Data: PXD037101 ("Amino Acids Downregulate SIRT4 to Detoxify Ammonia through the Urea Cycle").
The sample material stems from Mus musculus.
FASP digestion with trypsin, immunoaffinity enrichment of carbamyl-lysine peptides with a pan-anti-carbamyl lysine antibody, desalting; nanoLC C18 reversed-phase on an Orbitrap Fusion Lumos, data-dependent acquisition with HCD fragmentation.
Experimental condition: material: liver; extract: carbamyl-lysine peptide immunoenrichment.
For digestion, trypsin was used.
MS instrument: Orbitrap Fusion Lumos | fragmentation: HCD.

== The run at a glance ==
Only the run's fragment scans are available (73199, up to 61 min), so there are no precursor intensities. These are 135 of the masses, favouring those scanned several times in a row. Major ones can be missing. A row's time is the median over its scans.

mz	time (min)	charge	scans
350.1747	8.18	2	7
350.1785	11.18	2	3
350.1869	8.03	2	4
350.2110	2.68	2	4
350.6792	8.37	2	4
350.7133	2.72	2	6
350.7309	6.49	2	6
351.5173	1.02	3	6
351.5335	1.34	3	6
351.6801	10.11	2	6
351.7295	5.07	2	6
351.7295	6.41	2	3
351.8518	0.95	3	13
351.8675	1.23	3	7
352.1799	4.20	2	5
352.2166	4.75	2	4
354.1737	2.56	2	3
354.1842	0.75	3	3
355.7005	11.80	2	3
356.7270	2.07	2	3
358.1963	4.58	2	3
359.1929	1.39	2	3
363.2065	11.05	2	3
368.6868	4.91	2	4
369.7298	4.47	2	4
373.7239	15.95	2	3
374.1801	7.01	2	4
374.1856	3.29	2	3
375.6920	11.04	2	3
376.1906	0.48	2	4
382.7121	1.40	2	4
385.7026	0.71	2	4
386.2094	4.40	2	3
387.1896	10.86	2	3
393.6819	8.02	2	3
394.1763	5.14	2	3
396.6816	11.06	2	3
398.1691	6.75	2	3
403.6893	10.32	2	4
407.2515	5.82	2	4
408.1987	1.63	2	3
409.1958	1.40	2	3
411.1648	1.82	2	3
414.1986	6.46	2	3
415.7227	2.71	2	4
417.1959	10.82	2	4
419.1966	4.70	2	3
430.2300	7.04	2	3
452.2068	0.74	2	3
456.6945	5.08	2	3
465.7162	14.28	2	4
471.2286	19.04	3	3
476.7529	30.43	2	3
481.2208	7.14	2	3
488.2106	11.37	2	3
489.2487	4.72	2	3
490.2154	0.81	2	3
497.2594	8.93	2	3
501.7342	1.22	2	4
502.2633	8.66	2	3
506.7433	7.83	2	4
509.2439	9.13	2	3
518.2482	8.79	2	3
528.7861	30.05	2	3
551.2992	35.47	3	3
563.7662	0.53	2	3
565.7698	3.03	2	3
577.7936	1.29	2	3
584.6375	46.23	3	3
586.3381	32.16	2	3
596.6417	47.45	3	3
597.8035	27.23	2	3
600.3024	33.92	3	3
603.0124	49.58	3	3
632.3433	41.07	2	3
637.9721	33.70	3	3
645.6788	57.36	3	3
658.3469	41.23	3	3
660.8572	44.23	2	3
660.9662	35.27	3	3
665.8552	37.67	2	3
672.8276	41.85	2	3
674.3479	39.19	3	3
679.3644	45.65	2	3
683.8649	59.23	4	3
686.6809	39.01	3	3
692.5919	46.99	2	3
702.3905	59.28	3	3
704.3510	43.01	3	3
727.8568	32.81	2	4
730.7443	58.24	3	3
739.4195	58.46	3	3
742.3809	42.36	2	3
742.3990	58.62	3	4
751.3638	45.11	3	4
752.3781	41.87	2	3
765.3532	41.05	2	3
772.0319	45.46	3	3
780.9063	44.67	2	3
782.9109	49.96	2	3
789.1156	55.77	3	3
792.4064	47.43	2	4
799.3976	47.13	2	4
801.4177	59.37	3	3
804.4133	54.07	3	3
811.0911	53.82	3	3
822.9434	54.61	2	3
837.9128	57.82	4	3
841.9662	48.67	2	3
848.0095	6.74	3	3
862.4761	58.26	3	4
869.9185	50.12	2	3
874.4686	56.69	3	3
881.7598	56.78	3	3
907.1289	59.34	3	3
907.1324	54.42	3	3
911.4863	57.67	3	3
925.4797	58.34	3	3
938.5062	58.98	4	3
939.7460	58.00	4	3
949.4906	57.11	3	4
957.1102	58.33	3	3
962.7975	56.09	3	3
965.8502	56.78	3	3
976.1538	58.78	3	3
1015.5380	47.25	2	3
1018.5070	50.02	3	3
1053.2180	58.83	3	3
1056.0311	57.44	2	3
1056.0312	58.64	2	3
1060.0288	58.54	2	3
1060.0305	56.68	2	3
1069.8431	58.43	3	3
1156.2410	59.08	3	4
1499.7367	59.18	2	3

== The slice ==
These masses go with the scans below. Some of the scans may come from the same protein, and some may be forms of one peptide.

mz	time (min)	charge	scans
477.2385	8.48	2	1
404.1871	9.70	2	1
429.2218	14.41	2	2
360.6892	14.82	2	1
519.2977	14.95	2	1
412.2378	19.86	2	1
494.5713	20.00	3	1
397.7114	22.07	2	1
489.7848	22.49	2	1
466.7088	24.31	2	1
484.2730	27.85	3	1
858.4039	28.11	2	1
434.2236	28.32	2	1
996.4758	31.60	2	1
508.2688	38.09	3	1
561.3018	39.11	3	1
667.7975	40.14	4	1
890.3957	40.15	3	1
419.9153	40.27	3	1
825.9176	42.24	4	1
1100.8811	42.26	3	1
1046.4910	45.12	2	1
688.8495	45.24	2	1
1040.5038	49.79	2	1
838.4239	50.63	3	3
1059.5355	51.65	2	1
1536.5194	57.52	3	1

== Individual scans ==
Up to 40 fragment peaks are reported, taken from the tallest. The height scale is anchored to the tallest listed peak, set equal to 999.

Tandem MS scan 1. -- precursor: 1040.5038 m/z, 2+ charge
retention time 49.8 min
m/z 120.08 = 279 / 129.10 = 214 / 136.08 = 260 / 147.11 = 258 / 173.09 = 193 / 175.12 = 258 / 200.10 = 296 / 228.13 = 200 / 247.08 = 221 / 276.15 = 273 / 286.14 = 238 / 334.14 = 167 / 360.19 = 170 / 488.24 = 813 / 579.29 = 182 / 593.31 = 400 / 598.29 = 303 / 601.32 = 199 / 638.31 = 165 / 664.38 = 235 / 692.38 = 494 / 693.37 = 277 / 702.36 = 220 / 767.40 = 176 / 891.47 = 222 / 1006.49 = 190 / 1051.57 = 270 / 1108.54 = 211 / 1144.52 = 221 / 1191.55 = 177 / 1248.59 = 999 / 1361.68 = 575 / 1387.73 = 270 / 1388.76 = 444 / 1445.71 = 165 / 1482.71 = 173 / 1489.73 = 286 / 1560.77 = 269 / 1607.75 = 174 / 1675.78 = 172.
Candidate: SVFADAQLGNADIEMTLER
Confidence in the match: 99%
Annotation: 120.08 [imm(F)]; 175.12 [y1]; 334.14 [int. FAD]; 891.47 [y7]; 1006.49 [y8]; 1191.55 [y10]; 1248.59 [y11]; 1361.68 [y12]; 1489.73 [y13]; 1560.77 [y14]; 1675.78 [y15]
Likely also present: GIDIHGVPYVINVTLPDEK (2+, m/z 1040.06): 147.11 [y1]; 276.15 [y2]; 286.14 [b3]; 488.24 [y4]; 593.31 [b6]; 601.32 [y5]; 692.38 [b7]; 702.36 [y6]

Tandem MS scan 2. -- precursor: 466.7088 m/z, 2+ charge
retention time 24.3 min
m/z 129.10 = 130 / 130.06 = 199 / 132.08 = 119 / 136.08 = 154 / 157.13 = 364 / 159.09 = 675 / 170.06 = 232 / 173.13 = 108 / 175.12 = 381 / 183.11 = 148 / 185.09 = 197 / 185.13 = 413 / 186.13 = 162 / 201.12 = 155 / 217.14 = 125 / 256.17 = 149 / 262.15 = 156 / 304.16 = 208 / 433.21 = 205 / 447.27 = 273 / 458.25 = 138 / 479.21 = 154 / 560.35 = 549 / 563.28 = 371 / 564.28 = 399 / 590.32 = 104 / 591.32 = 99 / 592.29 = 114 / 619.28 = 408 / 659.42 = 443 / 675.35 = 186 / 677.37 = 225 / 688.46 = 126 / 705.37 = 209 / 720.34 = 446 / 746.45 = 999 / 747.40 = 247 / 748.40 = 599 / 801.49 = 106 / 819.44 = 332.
Candidate: DPTWEER
Confidence in the match: 99%
Annotation: 159.09 [imm(W)]; 175.12 [y1]; 185.09 [a2]; 304.16 [y2]; 433.21 [y3]; 619.28 [y4]; 720.34 [y5]

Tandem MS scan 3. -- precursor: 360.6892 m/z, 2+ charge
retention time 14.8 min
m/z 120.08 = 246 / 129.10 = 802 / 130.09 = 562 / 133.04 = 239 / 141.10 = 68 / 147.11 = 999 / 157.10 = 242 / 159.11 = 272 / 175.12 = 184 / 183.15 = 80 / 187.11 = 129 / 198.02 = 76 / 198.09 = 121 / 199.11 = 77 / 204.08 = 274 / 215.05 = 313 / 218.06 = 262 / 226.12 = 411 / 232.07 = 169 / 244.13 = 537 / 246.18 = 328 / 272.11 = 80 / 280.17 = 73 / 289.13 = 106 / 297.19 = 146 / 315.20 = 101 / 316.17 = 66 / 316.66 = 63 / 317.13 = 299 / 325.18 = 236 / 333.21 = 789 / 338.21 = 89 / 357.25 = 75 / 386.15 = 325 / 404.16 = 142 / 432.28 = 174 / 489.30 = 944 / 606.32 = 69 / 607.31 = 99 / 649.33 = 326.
Candidate: AC(cam)GVSVK
Confidence in the match: 99%
Annotation: 129.10 [y1-H2O]; 130.09 [y1-NH3]; 133.04 [imm(C(cam))]; 147.11 [y1]; 157.10 [int. GV]; 159.11 [int. VS-CO]; 187.11 [int. VS]; 204.08 [a2]; 218.06 [int. C(cam)G]; 226.12 [int. GVS-H2O]; 232.07 [b2]; 244.13 [int. GVS]; 246.18 [y2]; 315.20 [y3-H2O]; 316.17 [y6-H2O^2+]; 316.66 [y6-NH3^2+]; 317.13 [int. C(cam)GV]; 333.21 [y3]; 404.16 [int. C(cam)GVS]; 432.28 [y4]; 489.30 [y5]; 649.33 [y6]

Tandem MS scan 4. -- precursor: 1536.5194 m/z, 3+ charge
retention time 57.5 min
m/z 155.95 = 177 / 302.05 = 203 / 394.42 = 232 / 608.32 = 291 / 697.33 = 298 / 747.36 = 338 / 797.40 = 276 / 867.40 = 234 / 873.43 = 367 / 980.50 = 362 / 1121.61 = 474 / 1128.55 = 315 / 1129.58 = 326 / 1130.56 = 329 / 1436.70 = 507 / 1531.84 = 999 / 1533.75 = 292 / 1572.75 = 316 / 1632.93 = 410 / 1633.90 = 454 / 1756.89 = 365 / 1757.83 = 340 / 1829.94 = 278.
Candidate: unknown

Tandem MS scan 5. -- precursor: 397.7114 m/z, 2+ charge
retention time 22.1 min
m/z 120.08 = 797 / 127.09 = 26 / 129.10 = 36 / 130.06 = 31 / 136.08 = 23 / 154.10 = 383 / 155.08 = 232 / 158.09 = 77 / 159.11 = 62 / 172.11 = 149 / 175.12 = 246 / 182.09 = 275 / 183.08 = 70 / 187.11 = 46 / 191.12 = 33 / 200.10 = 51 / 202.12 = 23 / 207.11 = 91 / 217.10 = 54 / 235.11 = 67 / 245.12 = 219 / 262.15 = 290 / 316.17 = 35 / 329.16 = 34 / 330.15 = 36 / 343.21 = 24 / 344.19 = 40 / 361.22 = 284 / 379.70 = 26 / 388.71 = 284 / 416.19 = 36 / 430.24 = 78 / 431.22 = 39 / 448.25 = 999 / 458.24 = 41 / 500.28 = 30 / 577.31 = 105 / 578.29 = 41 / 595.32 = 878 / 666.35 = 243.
Candidate: QAFSVSR
Confidence in the match: 99%
Annotation: 120.08 [imm(F)]; 158.09 [y1-NH3]; 159.11 [int. SV-CO]; 172.11 [a2]; 175.12 [y1]; 182.09 [b2-H2O]; 183.08 [b2-NH3]; 187.11 [int. SV]; 200.10 [b2]; 207.11 [int. FS-CO]; 217.10 [int. FS-H2O]; 235.11 [int. FS]; 245.12 [y2-NH3]; 262.15 [y2]; 329.16 [b3-H2O]; 330.15 [b3-NH3]; 343.21 [y3-H2O]; 344.19 [y3-NH3]; 361.22 [y3]; 388.71 [p-H2O^2+]; 416.19 [b4-H2O]; 430.24 [y4-H2O]; 431.22 [y4-NH3]; 448.25 [y4]; 577.31 [y5-H2O]; 578.29 [y5-NH3]; 595.32 [y5]; 666.35 [y6]

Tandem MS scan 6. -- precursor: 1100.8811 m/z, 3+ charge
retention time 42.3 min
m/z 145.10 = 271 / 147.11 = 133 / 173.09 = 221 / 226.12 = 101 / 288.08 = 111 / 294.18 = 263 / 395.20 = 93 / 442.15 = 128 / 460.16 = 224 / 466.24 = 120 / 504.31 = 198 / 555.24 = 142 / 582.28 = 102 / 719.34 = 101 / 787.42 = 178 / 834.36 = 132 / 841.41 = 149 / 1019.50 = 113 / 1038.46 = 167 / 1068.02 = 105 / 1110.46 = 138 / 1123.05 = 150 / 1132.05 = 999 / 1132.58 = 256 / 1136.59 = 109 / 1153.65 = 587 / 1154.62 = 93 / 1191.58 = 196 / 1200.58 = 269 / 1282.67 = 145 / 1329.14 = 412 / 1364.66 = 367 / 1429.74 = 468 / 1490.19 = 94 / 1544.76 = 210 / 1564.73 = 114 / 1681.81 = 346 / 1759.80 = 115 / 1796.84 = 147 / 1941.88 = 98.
Candidate: TADGDLAGTVHPQLQDHDFEPLRPGEPIFK
Confidence in the match: 60%
Annotation: 145.10 [a2]; 147.11 [y1]; 173.09 [b2]; 288.08 [int. DGD]; 294.18 [y2]; 395.20 [int. GTVH]; 442.15 [b5-H2O]; 460.16 [b5]; 504.31 [y4]; 555.24 [b6-H2O]; 582.28 [int. PQLQD]; 719.34 [int. PQLQDH]; 787.42 [y7]; 1019.50 [y17^2+]; 1038.46 [b11]; 1123.05 [y19-H2O^2+]; 1132.05 [y19^2+]; 1153.65 [y10]; 1191.58 [y20-H2O^2+]; 1329.14 [y23^2+]

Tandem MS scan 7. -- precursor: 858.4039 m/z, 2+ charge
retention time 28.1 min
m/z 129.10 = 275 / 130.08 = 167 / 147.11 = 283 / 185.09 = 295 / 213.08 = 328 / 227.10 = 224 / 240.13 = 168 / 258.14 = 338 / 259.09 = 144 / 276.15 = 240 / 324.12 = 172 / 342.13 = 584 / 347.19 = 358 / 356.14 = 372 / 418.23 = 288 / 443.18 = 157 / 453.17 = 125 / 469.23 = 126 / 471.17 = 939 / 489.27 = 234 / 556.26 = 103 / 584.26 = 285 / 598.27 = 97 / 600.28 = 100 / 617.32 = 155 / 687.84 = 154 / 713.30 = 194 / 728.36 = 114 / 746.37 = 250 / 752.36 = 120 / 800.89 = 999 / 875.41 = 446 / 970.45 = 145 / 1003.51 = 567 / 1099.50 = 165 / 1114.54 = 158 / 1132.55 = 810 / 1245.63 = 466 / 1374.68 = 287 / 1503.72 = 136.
Candidate: DPEEIEKEEQAAAEK
Confidence in the match: 99%
Annotation: 130.08 [y1-NH3]; 147.11 [y1]; 185.09 [a2]; 213.08 [b2]; 227.10 [int. PE]; 258.14 [y2-H2O]; 259.09 [int. EE]; 276.15 [y2]; 324.12 [b3-H2O]; 342.13 [b3]; 347.19 [y3]; 356.14 [int. PEE]; 418.23 [y4]; 443.18 [a4]; 453.17 [b4-H2O]; 471.17 [b4]; 489.27 [y5]; 556.26 [a5]; 584.26 [b5]; 598.27 [int. PEEIE]; 617.32 [y6]; 687.84 [y12^2+]; 713.30 [b6]; 728.36 [y7-H2O]; 746.37 [y7]; 752.36 [y13^2+]; 800.89 [y14^2+]; 875.41 [y8]; 1003.51 [y9]; 1114.54 [y10-H2O]; 1132.55 [y10]; 1245.63 [y11]; 1374.68 [y12]; 1503.72 [y13]

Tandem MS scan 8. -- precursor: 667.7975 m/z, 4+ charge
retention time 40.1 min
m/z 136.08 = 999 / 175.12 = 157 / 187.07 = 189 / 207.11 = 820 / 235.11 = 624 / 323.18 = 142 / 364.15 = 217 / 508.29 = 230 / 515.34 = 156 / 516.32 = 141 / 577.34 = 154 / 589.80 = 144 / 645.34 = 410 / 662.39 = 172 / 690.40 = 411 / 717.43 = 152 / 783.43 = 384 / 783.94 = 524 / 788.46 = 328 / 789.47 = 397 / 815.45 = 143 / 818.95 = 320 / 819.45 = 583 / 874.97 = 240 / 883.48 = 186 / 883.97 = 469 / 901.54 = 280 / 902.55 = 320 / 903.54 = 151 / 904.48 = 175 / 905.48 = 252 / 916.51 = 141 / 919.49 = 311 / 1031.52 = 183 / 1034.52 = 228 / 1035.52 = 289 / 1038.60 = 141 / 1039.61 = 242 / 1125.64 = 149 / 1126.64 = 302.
Candidate: AGGC(cam)C(cam)HTFGENGLEFDTGIHYIGR
Confidence in the match: 90%
Annotation: 136.08 [imm(Y)]; 175.12 [y1]; 323.18 [y5^2+]; 508.29 [y4]; 589.80 [y10^2+]; 645.34 [y5]; 815.45 [y7]; 916.51 [y8]; 1031.52 [y9]
Likely also present: YAEAGEGPVSHLATTVLQR (3+, m/z 667.01): 235.11 [b2]; 364.15 [b3]; 515.34 [y4]; 717.43 [y6]; 788.46 [y7]; 1038.60 [y9]; 1125.64 [y10]

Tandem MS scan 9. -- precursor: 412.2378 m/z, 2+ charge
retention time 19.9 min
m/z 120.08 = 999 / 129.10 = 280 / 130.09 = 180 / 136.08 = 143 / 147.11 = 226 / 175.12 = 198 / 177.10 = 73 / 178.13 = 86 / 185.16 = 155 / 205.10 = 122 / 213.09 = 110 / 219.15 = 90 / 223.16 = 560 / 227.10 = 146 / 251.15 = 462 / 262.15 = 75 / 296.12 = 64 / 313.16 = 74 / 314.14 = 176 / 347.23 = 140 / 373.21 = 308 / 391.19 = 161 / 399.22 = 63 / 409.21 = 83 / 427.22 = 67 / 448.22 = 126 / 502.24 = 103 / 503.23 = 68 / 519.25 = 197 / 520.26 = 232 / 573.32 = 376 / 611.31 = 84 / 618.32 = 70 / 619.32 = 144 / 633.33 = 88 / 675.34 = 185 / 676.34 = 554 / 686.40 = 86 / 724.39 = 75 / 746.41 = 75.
Candidate: HLPESLK
Confidence in the match: 99%
Annotation: 129.10 [y1-H2O]; 130.09 [y1-NH3]; 147.11 [y1]; 223.16 [a2]; 251.15 [b2]; 296.12 [int. PES-H2O]; 314.14 [int. PES]; 347.23 [y3]; 427.22 [int. LPES]; 573.32 [y5]; 686.40 [y6]

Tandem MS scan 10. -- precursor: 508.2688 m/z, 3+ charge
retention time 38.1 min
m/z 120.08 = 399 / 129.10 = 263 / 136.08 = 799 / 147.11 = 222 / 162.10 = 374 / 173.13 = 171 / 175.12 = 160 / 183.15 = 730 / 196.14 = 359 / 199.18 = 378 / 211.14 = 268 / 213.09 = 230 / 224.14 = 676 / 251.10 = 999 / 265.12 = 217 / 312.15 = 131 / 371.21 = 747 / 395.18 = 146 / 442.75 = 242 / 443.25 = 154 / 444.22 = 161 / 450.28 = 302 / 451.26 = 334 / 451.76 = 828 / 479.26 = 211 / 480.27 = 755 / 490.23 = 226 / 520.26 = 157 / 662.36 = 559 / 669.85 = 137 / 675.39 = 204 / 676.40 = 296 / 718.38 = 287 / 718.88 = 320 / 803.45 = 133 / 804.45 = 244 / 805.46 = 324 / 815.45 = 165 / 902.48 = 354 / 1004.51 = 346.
Candidate: LLYEGGDIPDFRK
Confidence in the match: 90%
Annotation: 120.08 [imm(F)]; 129.10 [y1-H2O]; 136.08 [imm(Y)]; 147.11 [y1]; 199.18 [a2]; 450.28 [y3]; 662.36 [y5]; 1004.51 [y9]

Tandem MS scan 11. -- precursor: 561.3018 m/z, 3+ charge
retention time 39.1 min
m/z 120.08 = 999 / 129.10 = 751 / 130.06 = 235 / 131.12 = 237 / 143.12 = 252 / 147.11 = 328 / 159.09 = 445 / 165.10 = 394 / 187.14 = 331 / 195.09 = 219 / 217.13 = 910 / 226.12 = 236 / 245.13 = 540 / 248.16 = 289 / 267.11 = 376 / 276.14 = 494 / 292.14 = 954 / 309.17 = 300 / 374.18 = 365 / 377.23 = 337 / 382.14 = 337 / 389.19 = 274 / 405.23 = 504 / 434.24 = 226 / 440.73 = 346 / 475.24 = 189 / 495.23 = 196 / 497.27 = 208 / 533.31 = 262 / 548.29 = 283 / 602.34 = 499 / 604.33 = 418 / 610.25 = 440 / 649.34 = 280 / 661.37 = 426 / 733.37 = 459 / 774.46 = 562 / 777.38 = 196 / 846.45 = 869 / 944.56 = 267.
Candidate: HEDIDKGILLNWTK
Confidence in the match: 99%
Annotation: 129.10 [y1-H2O]; 147.11 [y1]; 159.09 [imm(W)]; 248.16 [y2]; 267.11 [b2]; 382.14 [b3]; 389.19 [b7-H2O^2+]; 434.24 [y3]; 495.23 [b4]; 548.29 [y4]; 610.25 [b5]; 661.37 [y5]; 774.46 [y6]; 944.56 [y8]

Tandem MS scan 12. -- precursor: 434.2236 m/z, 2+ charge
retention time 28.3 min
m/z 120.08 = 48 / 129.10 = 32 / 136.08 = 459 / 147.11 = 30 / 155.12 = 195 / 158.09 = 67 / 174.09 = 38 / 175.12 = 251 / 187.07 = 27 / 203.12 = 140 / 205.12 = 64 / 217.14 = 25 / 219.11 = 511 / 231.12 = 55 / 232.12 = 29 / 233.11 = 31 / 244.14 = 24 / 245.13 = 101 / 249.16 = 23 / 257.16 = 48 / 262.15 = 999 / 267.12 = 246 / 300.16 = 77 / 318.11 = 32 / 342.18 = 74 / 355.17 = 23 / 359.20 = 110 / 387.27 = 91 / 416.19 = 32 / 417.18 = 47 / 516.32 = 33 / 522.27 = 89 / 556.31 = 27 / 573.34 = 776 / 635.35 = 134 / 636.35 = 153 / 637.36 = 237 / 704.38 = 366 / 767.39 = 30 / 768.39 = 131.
Candidate: YMGELVR
Confidence in the match: 99%
Annotation: 136.08 [imm(Y)]; 158.09 [y1-NH3]; 175.12 [y1]; 187.07 [int. GE]; 257.16 [y2-NH3]; 267.12 [a2]; 300.16 [int. GEL]; 318.11 [int. MGE]; 387.27 [y3]; 516.32 [y4]; 556.31 [y5-NH3]; 573.34 [y5]; 704.38 [y6]

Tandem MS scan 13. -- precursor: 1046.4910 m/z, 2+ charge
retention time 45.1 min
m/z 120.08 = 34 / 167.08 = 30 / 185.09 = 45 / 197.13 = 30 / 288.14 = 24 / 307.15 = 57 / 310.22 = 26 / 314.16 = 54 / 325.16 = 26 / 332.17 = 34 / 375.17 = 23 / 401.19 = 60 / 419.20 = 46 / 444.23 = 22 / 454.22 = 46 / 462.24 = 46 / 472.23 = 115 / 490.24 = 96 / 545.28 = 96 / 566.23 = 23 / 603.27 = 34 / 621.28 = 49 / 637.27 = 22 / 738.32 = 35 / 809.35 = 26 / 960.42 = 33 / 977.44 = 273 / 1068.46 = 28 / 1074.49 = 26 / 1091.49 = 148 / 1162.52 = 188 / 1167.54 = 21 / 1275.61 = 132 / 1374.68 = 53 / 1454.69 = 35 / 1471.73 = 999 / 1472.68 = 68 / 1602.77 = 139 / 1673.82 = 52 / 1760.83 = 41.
Candidate: PSFSAMPVLANPAATAAC(cam)C(cam)R
Confidence in the match: 99%
Annotation: 120.08 [imm(F)]; 167.08 [b2-H2O]; 185.09 [b2]; 197.13 [int. PV]; 310.22 [int. PVL]; 314.16 [b3-H2O]; 332.17 [b3]; 401.19 [b4-H2O]; 419.20 [b4]; 462.24 [a5]; 472.23 [b5-H2O]; 490.24 [b5]; 566.23 [y4]; 603.27 [b6-H2O]; 621.28 [b6]; 637.27 [y5]; 738.32 [y6]; 809.35 [y7]; 960.42 [y9-NH3]; 977.44 [y9]; 1091.49 [y10]; 1162.52 [y11]; 1275.61 [y12]; 1374.68 [y13]; 1454.69 [y14-NH3]; 1471.73 [y14]; 1602.77 [y15]; 1673.82 [y16]; 1760.83 [y17]

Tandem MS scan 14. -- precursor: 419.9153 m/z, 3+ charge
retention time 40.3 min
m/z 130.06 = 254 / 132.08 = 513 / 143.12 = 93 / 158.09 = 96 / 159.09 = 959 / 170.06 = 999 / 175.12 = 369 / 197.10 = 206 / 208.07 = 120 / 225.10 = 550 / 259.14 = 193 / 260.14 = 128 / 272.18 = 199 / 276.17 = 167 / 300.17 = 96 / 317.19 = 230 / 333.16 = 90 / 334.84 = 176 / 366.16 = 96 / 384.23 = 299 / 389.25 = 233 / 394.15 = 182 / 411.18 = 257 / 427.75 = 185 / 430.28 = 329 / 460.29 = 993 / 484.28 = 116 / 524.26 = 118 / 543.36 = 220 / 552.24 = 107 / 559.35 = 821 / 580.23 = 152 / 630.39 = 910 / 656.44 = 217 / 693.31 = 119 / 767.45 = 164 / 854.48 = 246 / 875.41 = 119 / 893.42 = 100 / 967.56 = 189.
Candidate: TWEK(cam)LLLAAR
Confidence in the match: 60%
Close rivals: (cam)-TWEKLLLAAR, 10%
Too few site-determining ions to place the modification firmly.
Annotation, assuming the first: 158.09 [y1-NH3]; 159.09 [imm(W)]; 175.12 [y1]; 260.14 [a2]; 300.17 [y3-NH3]; 317.19 [y3]; 430.28 [y4]; 543.36 [y5]; 656.44 [y6]

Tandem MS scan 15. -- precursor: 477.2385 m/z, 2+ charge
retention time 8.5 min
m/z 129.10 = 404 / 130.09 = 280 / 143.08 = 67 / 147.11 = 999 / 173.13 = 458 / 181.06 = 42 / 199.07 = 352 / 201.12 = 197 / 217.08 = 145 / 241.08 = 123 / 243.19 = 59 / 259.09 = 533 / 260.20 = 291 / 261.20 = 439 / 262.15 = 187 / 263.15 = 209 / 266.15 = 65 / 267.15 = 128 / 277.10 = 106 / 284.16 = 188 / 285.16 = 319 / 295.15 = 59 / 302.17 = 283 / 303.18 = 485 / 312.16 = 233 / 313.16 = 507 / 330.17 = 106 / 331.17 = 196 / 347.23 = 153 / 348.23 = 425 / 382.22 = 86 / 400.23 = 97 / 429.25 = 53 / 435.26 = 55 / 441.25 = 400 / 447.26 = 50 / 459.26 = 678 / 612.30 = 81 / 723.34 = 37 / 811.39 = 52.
Candidate: AAAQYSSQK
Confidence in the match: 90%
Annotation: 129.10 [y1-H2O]; 130.09 [y1-NH3]; 143.08 [b2]; 147.11 [y1]; 612.30 [y5]; 723.34 [y6-NH3]; 811.39 [y7]

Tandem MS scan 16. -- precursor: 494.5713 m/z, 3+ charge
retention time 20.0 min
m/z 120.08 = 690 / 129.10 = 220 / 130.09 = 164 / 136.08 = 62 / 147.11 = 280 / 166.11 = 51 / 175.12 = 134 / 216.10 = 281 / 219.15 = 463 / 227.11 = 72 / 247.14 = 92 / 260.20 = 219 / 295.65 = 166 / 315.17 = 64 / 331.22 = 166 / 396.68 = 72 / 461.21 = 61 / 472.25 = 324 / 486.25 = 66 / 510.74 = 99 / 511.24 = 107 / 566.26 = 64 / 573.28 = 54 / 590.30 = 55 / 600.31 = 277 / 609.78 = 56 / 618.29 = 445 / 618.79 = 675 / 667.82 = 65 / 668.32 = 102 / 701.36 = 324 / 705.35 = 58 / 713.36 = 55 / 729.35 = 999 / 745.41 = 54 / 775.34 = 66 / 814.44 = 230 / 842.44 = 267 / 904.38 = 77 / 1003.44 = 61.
Candidate: FVSQVESDSGDRR
Confidence in the match: 99%
Annotation: 120.08 [imm(F)]; 166.11 [y2^2+]; 175.12 [y1]; 219.15 [a2]; 247.14 [b2]; 295.65 [y5^2+]; 315.17 [int. VSQ]; 331.22 [y2]; 396.68 [y7^2+]; 461.21 [y8^2+]; 510.74 [y9^2+]; 511.24 [y9^2+ M+1]; 566.26 [y10-NH3^2+]; 573.28 [y5-NH3]; 590.30 [y5]; 609.78 [y11-NH3^2+]; 618.29 [y11^2+]; 618.79 [y11^2+ M+1]; 667.82 [y12^2+]; 668.32 [y12^2+ M+1]; 775.34 [y7-NH3]; 904.38 [y8-NH3]; 1003.44 [y9-NH3]
Likely also present: SRLDQELK (2+, m/z 494.77): 147.11 [y1]; 260.20 [y2]; 472.25 [b4]; 600.31 [b5]; 729.35 [b6]; 745.41 [y6]; 842.44 [b7]

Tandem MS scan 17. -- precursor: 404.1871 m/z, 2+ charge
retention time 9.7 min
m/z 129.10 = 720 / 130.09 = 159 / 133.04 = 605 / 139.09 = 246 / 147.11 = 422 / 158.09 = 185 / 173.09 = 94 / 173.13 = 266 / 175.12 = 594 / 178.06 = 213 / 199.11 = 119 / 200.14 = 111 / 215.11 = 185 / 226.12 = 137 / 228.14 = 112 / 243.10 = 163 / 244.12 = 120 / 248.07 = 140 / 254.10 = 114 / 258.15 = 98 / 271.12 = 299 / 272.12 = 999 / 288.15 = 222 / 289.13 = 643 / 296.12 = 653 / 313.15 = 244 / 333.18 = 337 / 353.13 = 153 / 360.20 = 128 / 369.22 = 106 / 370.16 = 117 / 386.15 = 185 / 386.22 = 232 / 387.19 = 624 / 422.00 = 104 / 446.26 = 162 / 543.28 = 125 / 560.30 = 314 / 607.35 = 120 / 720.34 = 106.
Candidate: SC(cam)NLGEK
Confidence in the match: 99%
Annotation: 129.10 [y1-H2O]; 130.09 [y1-NH3]; 133.04 [imm(C(cam))]; 147.11 [y1]; 248.07 [b2]; 258.15 [y2-H2O]; 333.18 [y3]; 446.26 [y4]; 543.28 [y5-NH3]; 560.30 [y5]; 720.34 [y6]

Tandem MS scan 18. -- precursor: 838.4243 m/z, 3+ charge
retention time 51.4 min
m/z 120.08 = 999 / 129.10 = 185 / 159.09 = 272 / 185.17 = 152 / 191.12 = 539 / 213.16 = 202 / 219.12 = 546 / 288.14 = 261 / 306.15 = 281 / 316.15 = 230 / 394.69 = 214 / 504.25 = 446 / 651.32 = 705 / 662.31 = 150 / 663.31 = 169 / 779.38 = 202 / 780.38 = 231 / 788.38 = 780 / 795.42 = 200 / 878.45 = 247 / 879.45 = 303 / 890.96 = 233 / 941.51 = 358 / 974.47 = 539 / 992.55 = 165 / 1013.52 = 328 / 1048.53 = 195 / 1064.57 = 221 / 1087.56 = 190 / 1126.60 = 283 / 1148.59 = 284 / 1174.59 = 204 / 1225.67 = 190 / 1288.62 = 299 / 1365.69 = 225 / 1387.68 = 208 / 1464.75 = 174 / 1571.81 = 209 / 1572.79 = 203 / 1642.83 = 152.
Candidate: FASLDVTHAALVNSLWHFGGNEK
Confidence in the match: 99%
Annotation: 120.08 [imm(F)]; 129.10 [y1-H2O]; 159.09 [imm(W)]; 185.17 [int. LV-CO]; 191.12 [a2]; 213.16 [int. LV]; 219.12 [b2]; 288.14 [b3-H2O]; 306.15 [b3]; 316.15 [int. SLD]; 394.69 [y7^2+]; 504.25 [y5]; 651.32 [y6]; 788.38 [y7]; 974.47 [y8]; 1013.52 [b10]; 1087.56 [y9]; 1126.60 [b11]; 1174.59 [y22-H2O^2+]; 1225.67 [b12]; 1288.62 [y11]; 1387.68 [y12]; 1571.81 [y14]; 1642.83 [y15]

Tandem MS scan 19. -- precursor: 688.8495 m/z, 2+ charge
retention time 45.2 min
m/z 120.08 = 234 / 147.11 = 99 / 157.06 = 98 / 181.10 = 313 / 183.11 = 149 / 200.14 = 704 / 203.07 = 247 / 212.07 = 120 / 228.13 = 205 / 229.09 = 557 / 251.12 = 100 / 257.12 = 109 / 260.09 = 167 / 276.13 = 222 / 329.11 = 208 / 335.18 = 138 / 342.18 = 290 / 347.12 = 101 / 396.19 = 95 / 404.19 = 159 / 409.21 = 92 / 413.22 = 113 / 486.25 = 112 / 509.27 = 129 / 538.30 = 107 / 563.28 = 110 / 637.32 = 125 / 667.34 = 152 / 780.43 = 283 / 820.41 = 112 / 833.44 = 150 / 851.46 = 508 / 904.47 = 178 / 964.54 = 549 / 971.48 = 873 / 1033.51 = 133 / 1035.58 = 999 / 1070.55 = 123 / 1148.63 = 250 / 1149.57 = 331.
Candidate: ETLEATLDSLER
Confidence in the match: 90%
Annotation: 833.44 [y7]; 904.47 [y8]; 1033.51 [y9]
Likely also present: NNIALALEVTYR (2+, m/z 688.88): 229.09 [b2]; 342.18 [b3]; 413.22 [b4]; 538.30 [y4]; 667.34 [y5]; 780.43 [y6]; 851.46 [y7]; 964.54 [y8]; 1035.58 [y9]

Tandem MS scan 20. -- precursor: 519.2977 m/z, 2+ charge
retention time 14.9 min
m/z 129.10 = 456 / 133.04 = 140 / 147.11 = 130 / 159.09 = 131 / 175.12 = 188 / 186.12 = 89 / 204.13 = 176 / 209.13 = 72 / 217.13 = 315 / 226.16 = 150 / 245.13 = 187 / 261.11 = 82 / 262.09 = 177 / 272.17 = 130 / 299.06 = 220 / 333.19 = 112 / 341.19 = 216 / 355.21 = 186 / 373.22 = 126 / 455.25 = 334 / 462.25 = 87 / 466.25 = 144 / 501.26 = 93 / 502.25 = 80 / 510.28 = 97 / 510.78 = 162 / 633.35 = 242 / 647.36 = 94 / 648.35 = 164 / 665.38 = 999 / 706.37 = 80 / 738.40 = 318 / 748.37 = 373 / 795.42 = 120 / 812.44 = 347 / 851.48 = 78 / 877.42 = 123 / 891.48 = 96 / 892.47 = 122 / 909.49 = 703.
Candidate: KPFPINHGK
Confidence in the match: 99%
Annotation: 129.10 [y1-H2O]; 147.11 [y1]; 186.12 [y2-H2O]; 204.13 [y2]; 209.13 [b2-NH3]; 217.13 [int. PF-CO]; 226.16 [b2]; 245.13 [int. PF]; 333.19 [y6^2+]; 341.19 [y3]; 355.21 [b3-H2O]; 373.22 [b3]; 455.25 [y8^2+]; 510.78 [p-NH3^2+]; 648.35 [y6-NH3]; 665.38 [y6]; 706.37 [int. PFPINH]; 795.42 [y7-NH3]; 812.44 [y7]; 891.48 [b8]; 892.47 [y8-NH3]; 909.49 [y8]

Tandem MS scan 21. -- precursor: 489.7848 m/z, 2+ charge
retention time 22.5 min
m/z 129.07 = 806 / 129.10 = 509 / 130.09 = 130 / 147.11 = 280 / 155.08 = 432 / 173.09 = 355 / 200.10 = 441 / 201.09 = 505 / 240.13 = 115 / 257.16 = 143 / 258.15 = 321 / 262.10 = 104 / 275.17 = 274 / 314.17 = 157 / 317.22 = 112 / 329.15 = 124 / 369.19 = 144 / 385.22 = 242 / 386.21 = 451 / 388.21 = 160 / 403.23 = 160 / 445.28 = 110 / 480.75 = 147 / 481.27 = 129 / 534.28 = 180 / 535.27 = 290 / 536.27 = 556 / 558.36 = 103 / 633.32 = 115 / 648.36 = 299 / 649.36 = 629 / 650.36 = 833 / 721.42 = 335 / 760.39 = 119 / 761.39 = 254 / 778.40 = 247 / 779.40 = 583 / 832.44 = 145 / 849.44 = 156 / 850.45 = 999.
Candidate: KEYIQGLK
Confidence in the match: 90%
Annotation: 129.10 [y1-H2O]; 130.09 [y1-NH3]; 147.11 [y1]; 240.13 [b2-H2O]; 258.15 [b2]; 317.22 [y3]; 445.28 [y4]; 481.27 [p-NH3^2+]; 558.36 [y5]; 721.42 [y6]; 832.44 [b7]

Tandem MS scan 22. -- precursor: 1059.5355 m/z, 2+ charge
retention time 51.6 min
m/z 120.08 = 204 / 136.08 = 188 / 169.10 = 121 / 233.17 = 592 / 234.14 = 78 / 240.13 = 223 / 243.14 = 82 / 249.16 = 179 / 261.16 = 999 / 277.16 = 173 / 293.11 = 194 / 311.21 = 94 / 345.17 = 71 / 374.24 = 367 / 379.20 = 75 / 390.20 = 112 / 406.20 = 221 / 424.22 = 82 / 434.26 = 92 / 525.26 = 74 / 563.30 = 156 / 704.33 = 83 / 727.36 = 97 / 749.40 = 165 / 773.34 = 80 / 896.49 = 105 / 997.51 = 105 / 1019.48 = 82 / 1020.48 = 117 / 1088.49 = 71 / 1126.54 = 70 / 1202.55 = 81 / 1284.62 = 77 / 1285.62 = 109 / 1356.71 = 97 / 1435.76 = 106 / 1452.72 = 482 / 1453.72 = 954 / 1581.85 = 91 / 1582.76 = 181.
Candidate: LFLYEPAGTETFSVESISK
Confidence in the match: 99%
Annotation: 120.08 [imm(F)]; 136.08 [imm(Y)]; 169.10 [int. PA]; 233.17 [a2]; 234.14 [y2]; 261.16 [b2]; 293.11 [int. YE]; 374.24 [b3]; 406.20 [int. LYE]; 424.22 [int. FLY]; 434.26 [y4]; 563.30 [y5]; 749.40 [y7]; 896.49 [y8]; 997.51 [y9]; 1284.62 [y12]; 1285.62 [y12 M+1]; 1452.72 [y14]

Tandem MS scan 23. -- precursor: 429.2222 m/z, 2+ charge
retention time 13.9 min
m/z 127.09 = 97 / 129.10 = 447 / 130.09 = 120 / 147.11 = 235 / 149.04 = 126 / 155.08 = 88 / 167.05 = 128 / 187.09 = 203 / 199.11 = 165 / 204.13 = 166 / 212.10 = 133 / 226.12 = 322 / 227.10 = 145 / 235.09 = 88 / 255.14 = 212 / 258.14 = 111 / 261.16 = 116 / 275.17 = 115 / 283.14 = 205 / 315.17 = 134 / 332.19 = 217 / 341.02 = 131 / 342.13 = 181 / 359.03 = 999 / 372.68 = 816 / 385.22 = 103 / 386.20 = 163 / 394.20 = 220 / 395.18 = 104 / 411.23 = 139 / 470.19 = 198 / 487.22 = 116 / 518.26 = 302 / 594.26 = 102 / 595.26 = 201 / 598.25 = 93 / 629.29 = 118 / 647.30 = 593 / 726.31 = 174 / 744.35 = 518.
Candidate: LPEDQQK
Confidence in the match: 99%
Annotation: 129.10 [y1-H2O]; 130.09 [y1-NH3]; 147.11 [y1]; 258.14 [y2-NH3]; 275.17 [y2]; 342.13 [int. PED]; 372.68 [y6^2+]; 385.22 [y3-H2O]; 386.20 [y3-NH3]; 470.19 [int. PEDQ]; 518.26 [y4]; 598.25 [int. PEDQQ]; 629.29 [y5-H2O]; 647.30 [y5]; 744.35 [y6]

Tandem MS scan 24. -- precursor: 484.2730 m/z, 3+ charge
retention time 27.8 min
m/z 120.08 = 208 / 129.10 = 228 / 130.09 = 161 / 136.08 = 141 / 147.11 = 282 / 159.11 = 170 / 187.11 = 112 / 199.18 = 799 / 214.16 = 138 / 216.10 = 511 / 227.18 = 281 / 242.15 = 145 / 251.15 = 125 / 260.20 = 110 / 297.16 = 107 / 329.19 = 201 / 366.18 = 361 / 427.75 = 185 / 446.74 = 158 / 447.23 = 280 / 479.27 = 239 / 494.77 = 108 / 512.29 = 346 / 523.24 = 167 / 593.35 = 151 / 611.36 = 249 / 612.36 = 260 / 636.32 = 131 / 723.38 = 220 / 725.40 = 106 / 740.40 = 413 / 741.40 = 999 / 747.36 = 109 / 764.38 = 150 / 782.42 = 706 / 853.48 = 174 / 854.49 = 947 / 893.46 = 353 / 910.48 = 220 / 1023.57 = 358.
Candidate: VSQILQGGGHDVIK
Confidence in the match: 99%
Annotation: 129.10 [y1-H2O]; 130.09 [y1-NH3]; 147.11 [y1]; 159.11 [a2]; 187.11 [b2]; 260.20 [y2]; 297.16 [b3-H2O]; 329.19 [int. SQI]; 446.74 [y9-H2O^2+]; 447.23 [y9-NH3^2+]; 512.29 [y10^2+]; 611.36 [y5]; 725.40 [y7]; 782.42 [y8]; 893.46 [y9-NH3]; 910.48 [y9]; 1023.57 [y10]

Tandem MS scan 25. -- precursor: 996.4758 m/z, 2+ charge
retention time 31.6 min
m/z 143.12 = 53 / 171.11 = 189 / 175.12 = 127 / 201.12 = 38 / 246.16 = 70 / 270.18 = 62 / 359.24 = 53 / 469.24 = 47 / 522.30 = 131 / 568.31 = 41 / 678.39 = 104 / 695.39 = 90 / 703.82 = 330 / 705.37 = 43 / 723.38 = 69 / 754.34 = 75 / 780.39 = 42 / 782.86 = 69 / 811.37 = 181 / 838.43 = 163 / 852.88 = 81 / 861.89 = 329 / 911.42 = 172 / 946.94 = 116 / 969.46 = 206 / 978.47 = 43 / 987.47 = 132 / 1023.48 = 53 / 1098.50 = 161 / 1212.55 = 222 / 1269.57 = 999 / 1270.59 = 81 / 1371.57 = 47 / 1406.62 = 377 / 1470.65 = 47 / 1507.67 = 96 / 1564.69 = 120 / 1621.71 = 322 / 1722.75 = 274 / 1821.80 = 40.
Candidate: VAVTGGTHGNEMC(cam)GVYLAR
Confidence in the match: 99%
Annotation: 143.12 [a2]; 171.11 [b2]; 175.12 [y1]; 201.12 [int. VT]; 246.16 [y2]; 270.18 [b3]; 359.24 [y3]; 522.30 [y4]; 568.31 [b7-H2O]; 678.39 [y6]; 703.82 [y12^2+]; 705.37 [b8-H2O]; 723.38 [b8]; 754.34 [y13^2+]; 780.39 [b9]; 782.86 [y14^2+]; 811.37 [y15^2+]; 838.43 [y7]; 852.88 [y16-H2O^2+]; 861.89 [y16^2+]; 911.42 [y17^2+]; 946.94 [y18^2+]; 969.46 [y8]; 987.47 [p-H2O^2+]; 1023.48 [b11]; 1098.50 [y9]; 1212.55 [y10]; 1269.57 [y11]; 1371.57 [b14]; 1406.62 [y12]; 1470.65 [b15]; 1507.67 [y13]; 1564.69 [y14]; 1621.71 [y15]; 1722.75 [y16]

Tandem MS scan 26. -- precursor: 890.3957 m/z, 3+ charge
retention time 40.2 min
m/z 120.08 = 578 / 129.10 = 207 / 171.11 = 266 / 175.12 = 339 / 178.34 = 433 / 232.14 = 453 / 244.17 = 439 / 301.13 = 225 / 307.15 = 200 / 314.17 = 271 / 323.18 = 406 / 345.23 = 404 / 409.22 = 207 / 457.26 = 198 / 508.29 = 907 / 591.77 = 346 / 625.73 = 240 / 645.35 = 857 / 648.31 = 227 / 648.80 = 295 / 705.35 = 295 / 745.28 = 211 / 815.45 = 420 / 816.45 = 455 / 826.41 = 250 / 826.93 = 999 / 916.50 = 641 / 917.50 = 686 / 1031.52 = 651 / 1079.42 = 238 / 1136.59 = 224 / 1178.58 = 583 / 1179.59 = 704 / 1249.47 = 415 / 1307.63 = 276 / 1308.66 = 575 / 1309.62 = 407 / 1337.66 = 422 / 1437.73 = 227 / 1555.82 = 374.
Candidate: AGGC(cam)C(cam)HTFGENGLEFDTGIHYIGR isolated at M+1
Confidence in the match: 85%
Annotation: 120.08 [imm(F)]; 175.12 [y1]; 232.14 [y2]; 323.18 [y5^2+]; 345.23 [y3]; 409.22 [int. TGIH]; 508.29 [y4]; 645.35 [y5]; 815.45 [y7]; 816.45 [y7 M+1]; 916.50 [y8]; 917.50 [y8 M+1]; 1031.52 [y9]; 1178.58 [y10]; 1179.59 [y10 M+1]; 1307.63 [y11]

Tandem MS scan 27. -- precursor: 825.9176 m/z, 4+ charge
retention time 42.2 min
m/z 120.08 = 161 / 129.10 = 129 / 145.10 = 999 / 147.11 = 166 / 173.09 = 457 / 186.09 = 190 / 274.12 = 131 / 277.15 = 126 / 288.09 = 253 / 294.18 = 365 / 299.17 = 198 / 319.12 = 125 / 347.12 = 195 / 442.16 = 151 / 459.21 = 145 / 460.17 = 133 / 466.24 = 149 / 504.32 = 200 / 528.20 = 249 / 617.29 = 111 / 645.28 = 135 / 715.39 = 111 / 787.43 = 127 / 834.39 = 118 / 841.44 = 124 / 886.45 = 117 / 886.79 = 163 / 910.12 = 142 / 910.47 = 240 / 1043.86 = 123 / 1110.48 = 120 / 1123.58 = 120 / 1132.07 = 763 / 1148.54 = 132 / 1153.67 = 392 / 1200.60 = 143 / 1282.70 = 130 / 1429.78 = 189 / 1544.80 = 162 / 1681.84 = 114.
Candidate: TADGDLAGTVHPQLQDHDFEPLRPGEPIFK
Confidence in the match: 90%
Annotation: 120.08 [imm(F)]; 129.10 [y1-H2O]; 145.10 [a2]; 147.11 [y1]; 173.09 [b2]; 277.15 [y2-NH3]; 294.18 [y2]; 442.16 [b5-H2O]; 460.17 [b5]; 504.32 [y4]; 715.39 [y12^2+]; 787.43 [y7]; 841.44 [y14^2+]; 886.45 [y23^3+]; 910.12 [y24^3+]; 1123.58 [y19-NH3^2+]; 1132.07 [y19^2+]; 1153.67 [y10]; 1200.60 [y20^2+]; 1282.70 [y11]; 1429.78 [y12]; 1544.80 [y13]; 1681.84 [y14]

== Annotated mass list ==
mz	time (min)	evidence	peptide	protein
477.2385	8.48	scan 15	AAAQYSSQK	Pkp2
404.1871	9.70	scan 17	SC(cam)NLGEK	Fabp5
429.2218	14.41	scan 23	LPEDQQK	Ugt3a1
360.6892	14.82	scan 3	AC(cam)GVSVK	Retsat
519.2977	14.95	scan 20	KPFPINHGK	Uchl3 (or a close relative)
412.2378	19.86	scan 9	HLPESLK	Keg1
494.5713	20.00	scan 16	FVSQVESDSGDRR	Gck
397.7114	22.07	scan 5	QAFSVSR	Retsat
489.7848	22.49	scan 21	KEYIQGLK	Retsat
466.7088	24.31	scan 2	DPTWEER	Retsat
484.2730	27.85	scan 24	VSQILQGGGHDVIK	Ugt3a1
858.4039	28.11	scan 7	DPEEIEKEEQAAAEK	Rpsa
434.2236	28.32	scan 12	YMGELVR	Gck (or a close relative)
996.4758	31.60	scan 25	VAVTGGTHGNEMC(cam)GVYLAR	Acy3
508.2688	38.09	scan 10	LLYEGGDIPDFRK	Ugt3a1
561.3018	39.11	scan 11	HEDIDKGILLNWTK	Gck
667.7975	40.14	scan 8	AGGC(cam)C(cam)HTFGENGLEFDTGIHYIGR	Retsat
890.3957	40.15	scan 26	AGGC(cam)C(cam)HTFGENGLEFDTGIHYIGR isolated at M+1	Retsat
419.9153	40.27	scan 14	TWEK(cam)LLLAAR (uncertain)	Rpsa, if the peptide is right
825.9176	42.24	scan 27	TADGDLAGTVHPQLQDHDFEPLRPGEPIFK	Acy3
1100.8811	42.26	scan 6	TADGDLAGTVHPQLQDHDFEPLRPGEPIFK (uncertain)	Acy3, if the peptide is right
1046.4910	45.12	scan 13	PSFSAMPVLANPAATAAC(cam)C(cam)R	Acy3
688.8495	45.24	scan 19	ETLEATLDSLER	Mettl27
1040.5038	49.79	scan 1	SVFADAQLGNADIEMTLER	Pkp2
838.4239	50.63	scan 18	FASLDVTHAALVNSLWHFGGNEK	Keg1
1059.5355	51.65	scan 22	LFLYEPAGTETFSVESISK	Acy3
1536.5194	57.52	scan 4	no label	-

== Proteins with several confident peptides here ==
- Scans 1 and 15: 2 peptides of Plakophilin-2 (Pkp2, Q9CQ73). These scans cover residues 126-134 and 295-313 of its 795 residues.
- Scans 2, 3, 5, 8, 21 and 26: 5 peptides of All-trans-retinol 13,14-reductase (Retsat, Q64FW2). These scans cover residues 56-62, 101-124, 173-180, 330-336 and 446-452 of its 609 residues.
- Scans 9 and 18: 2 peptides of Glycine N-acyltransferase-like protein Keg1 (Keg1, Q9DCY0). These scans cover residues 20-26 and 169-191 of its 295 residues.
- Scans 10, 23 and 24: 3 peptides of UDP-glucuronosyltransferase 3A1 (Ugt3a1, Q3UP75). These scans cover residues 42-68 and 80-86 of its 523 residues.
- Scans 11, 12 and 16: 3 peptides of Hexokinase-4 (Gck, P52792). These scans cover residues 156-169, 297-303 and 334-346 of its 465 residues. 1 of the peptides could also come from a close relative.
- Scans 13, 22, 25 and 27: 4 peptides of N-acyl-aromatic-L-amino acid amidohydrolase (carboxylate-forming) (Acy3, Q91XE4). These scans cover residues 14-32, 44-63, 153-171 and 233-262 of its 318 residues. Scan 6 may belong here too.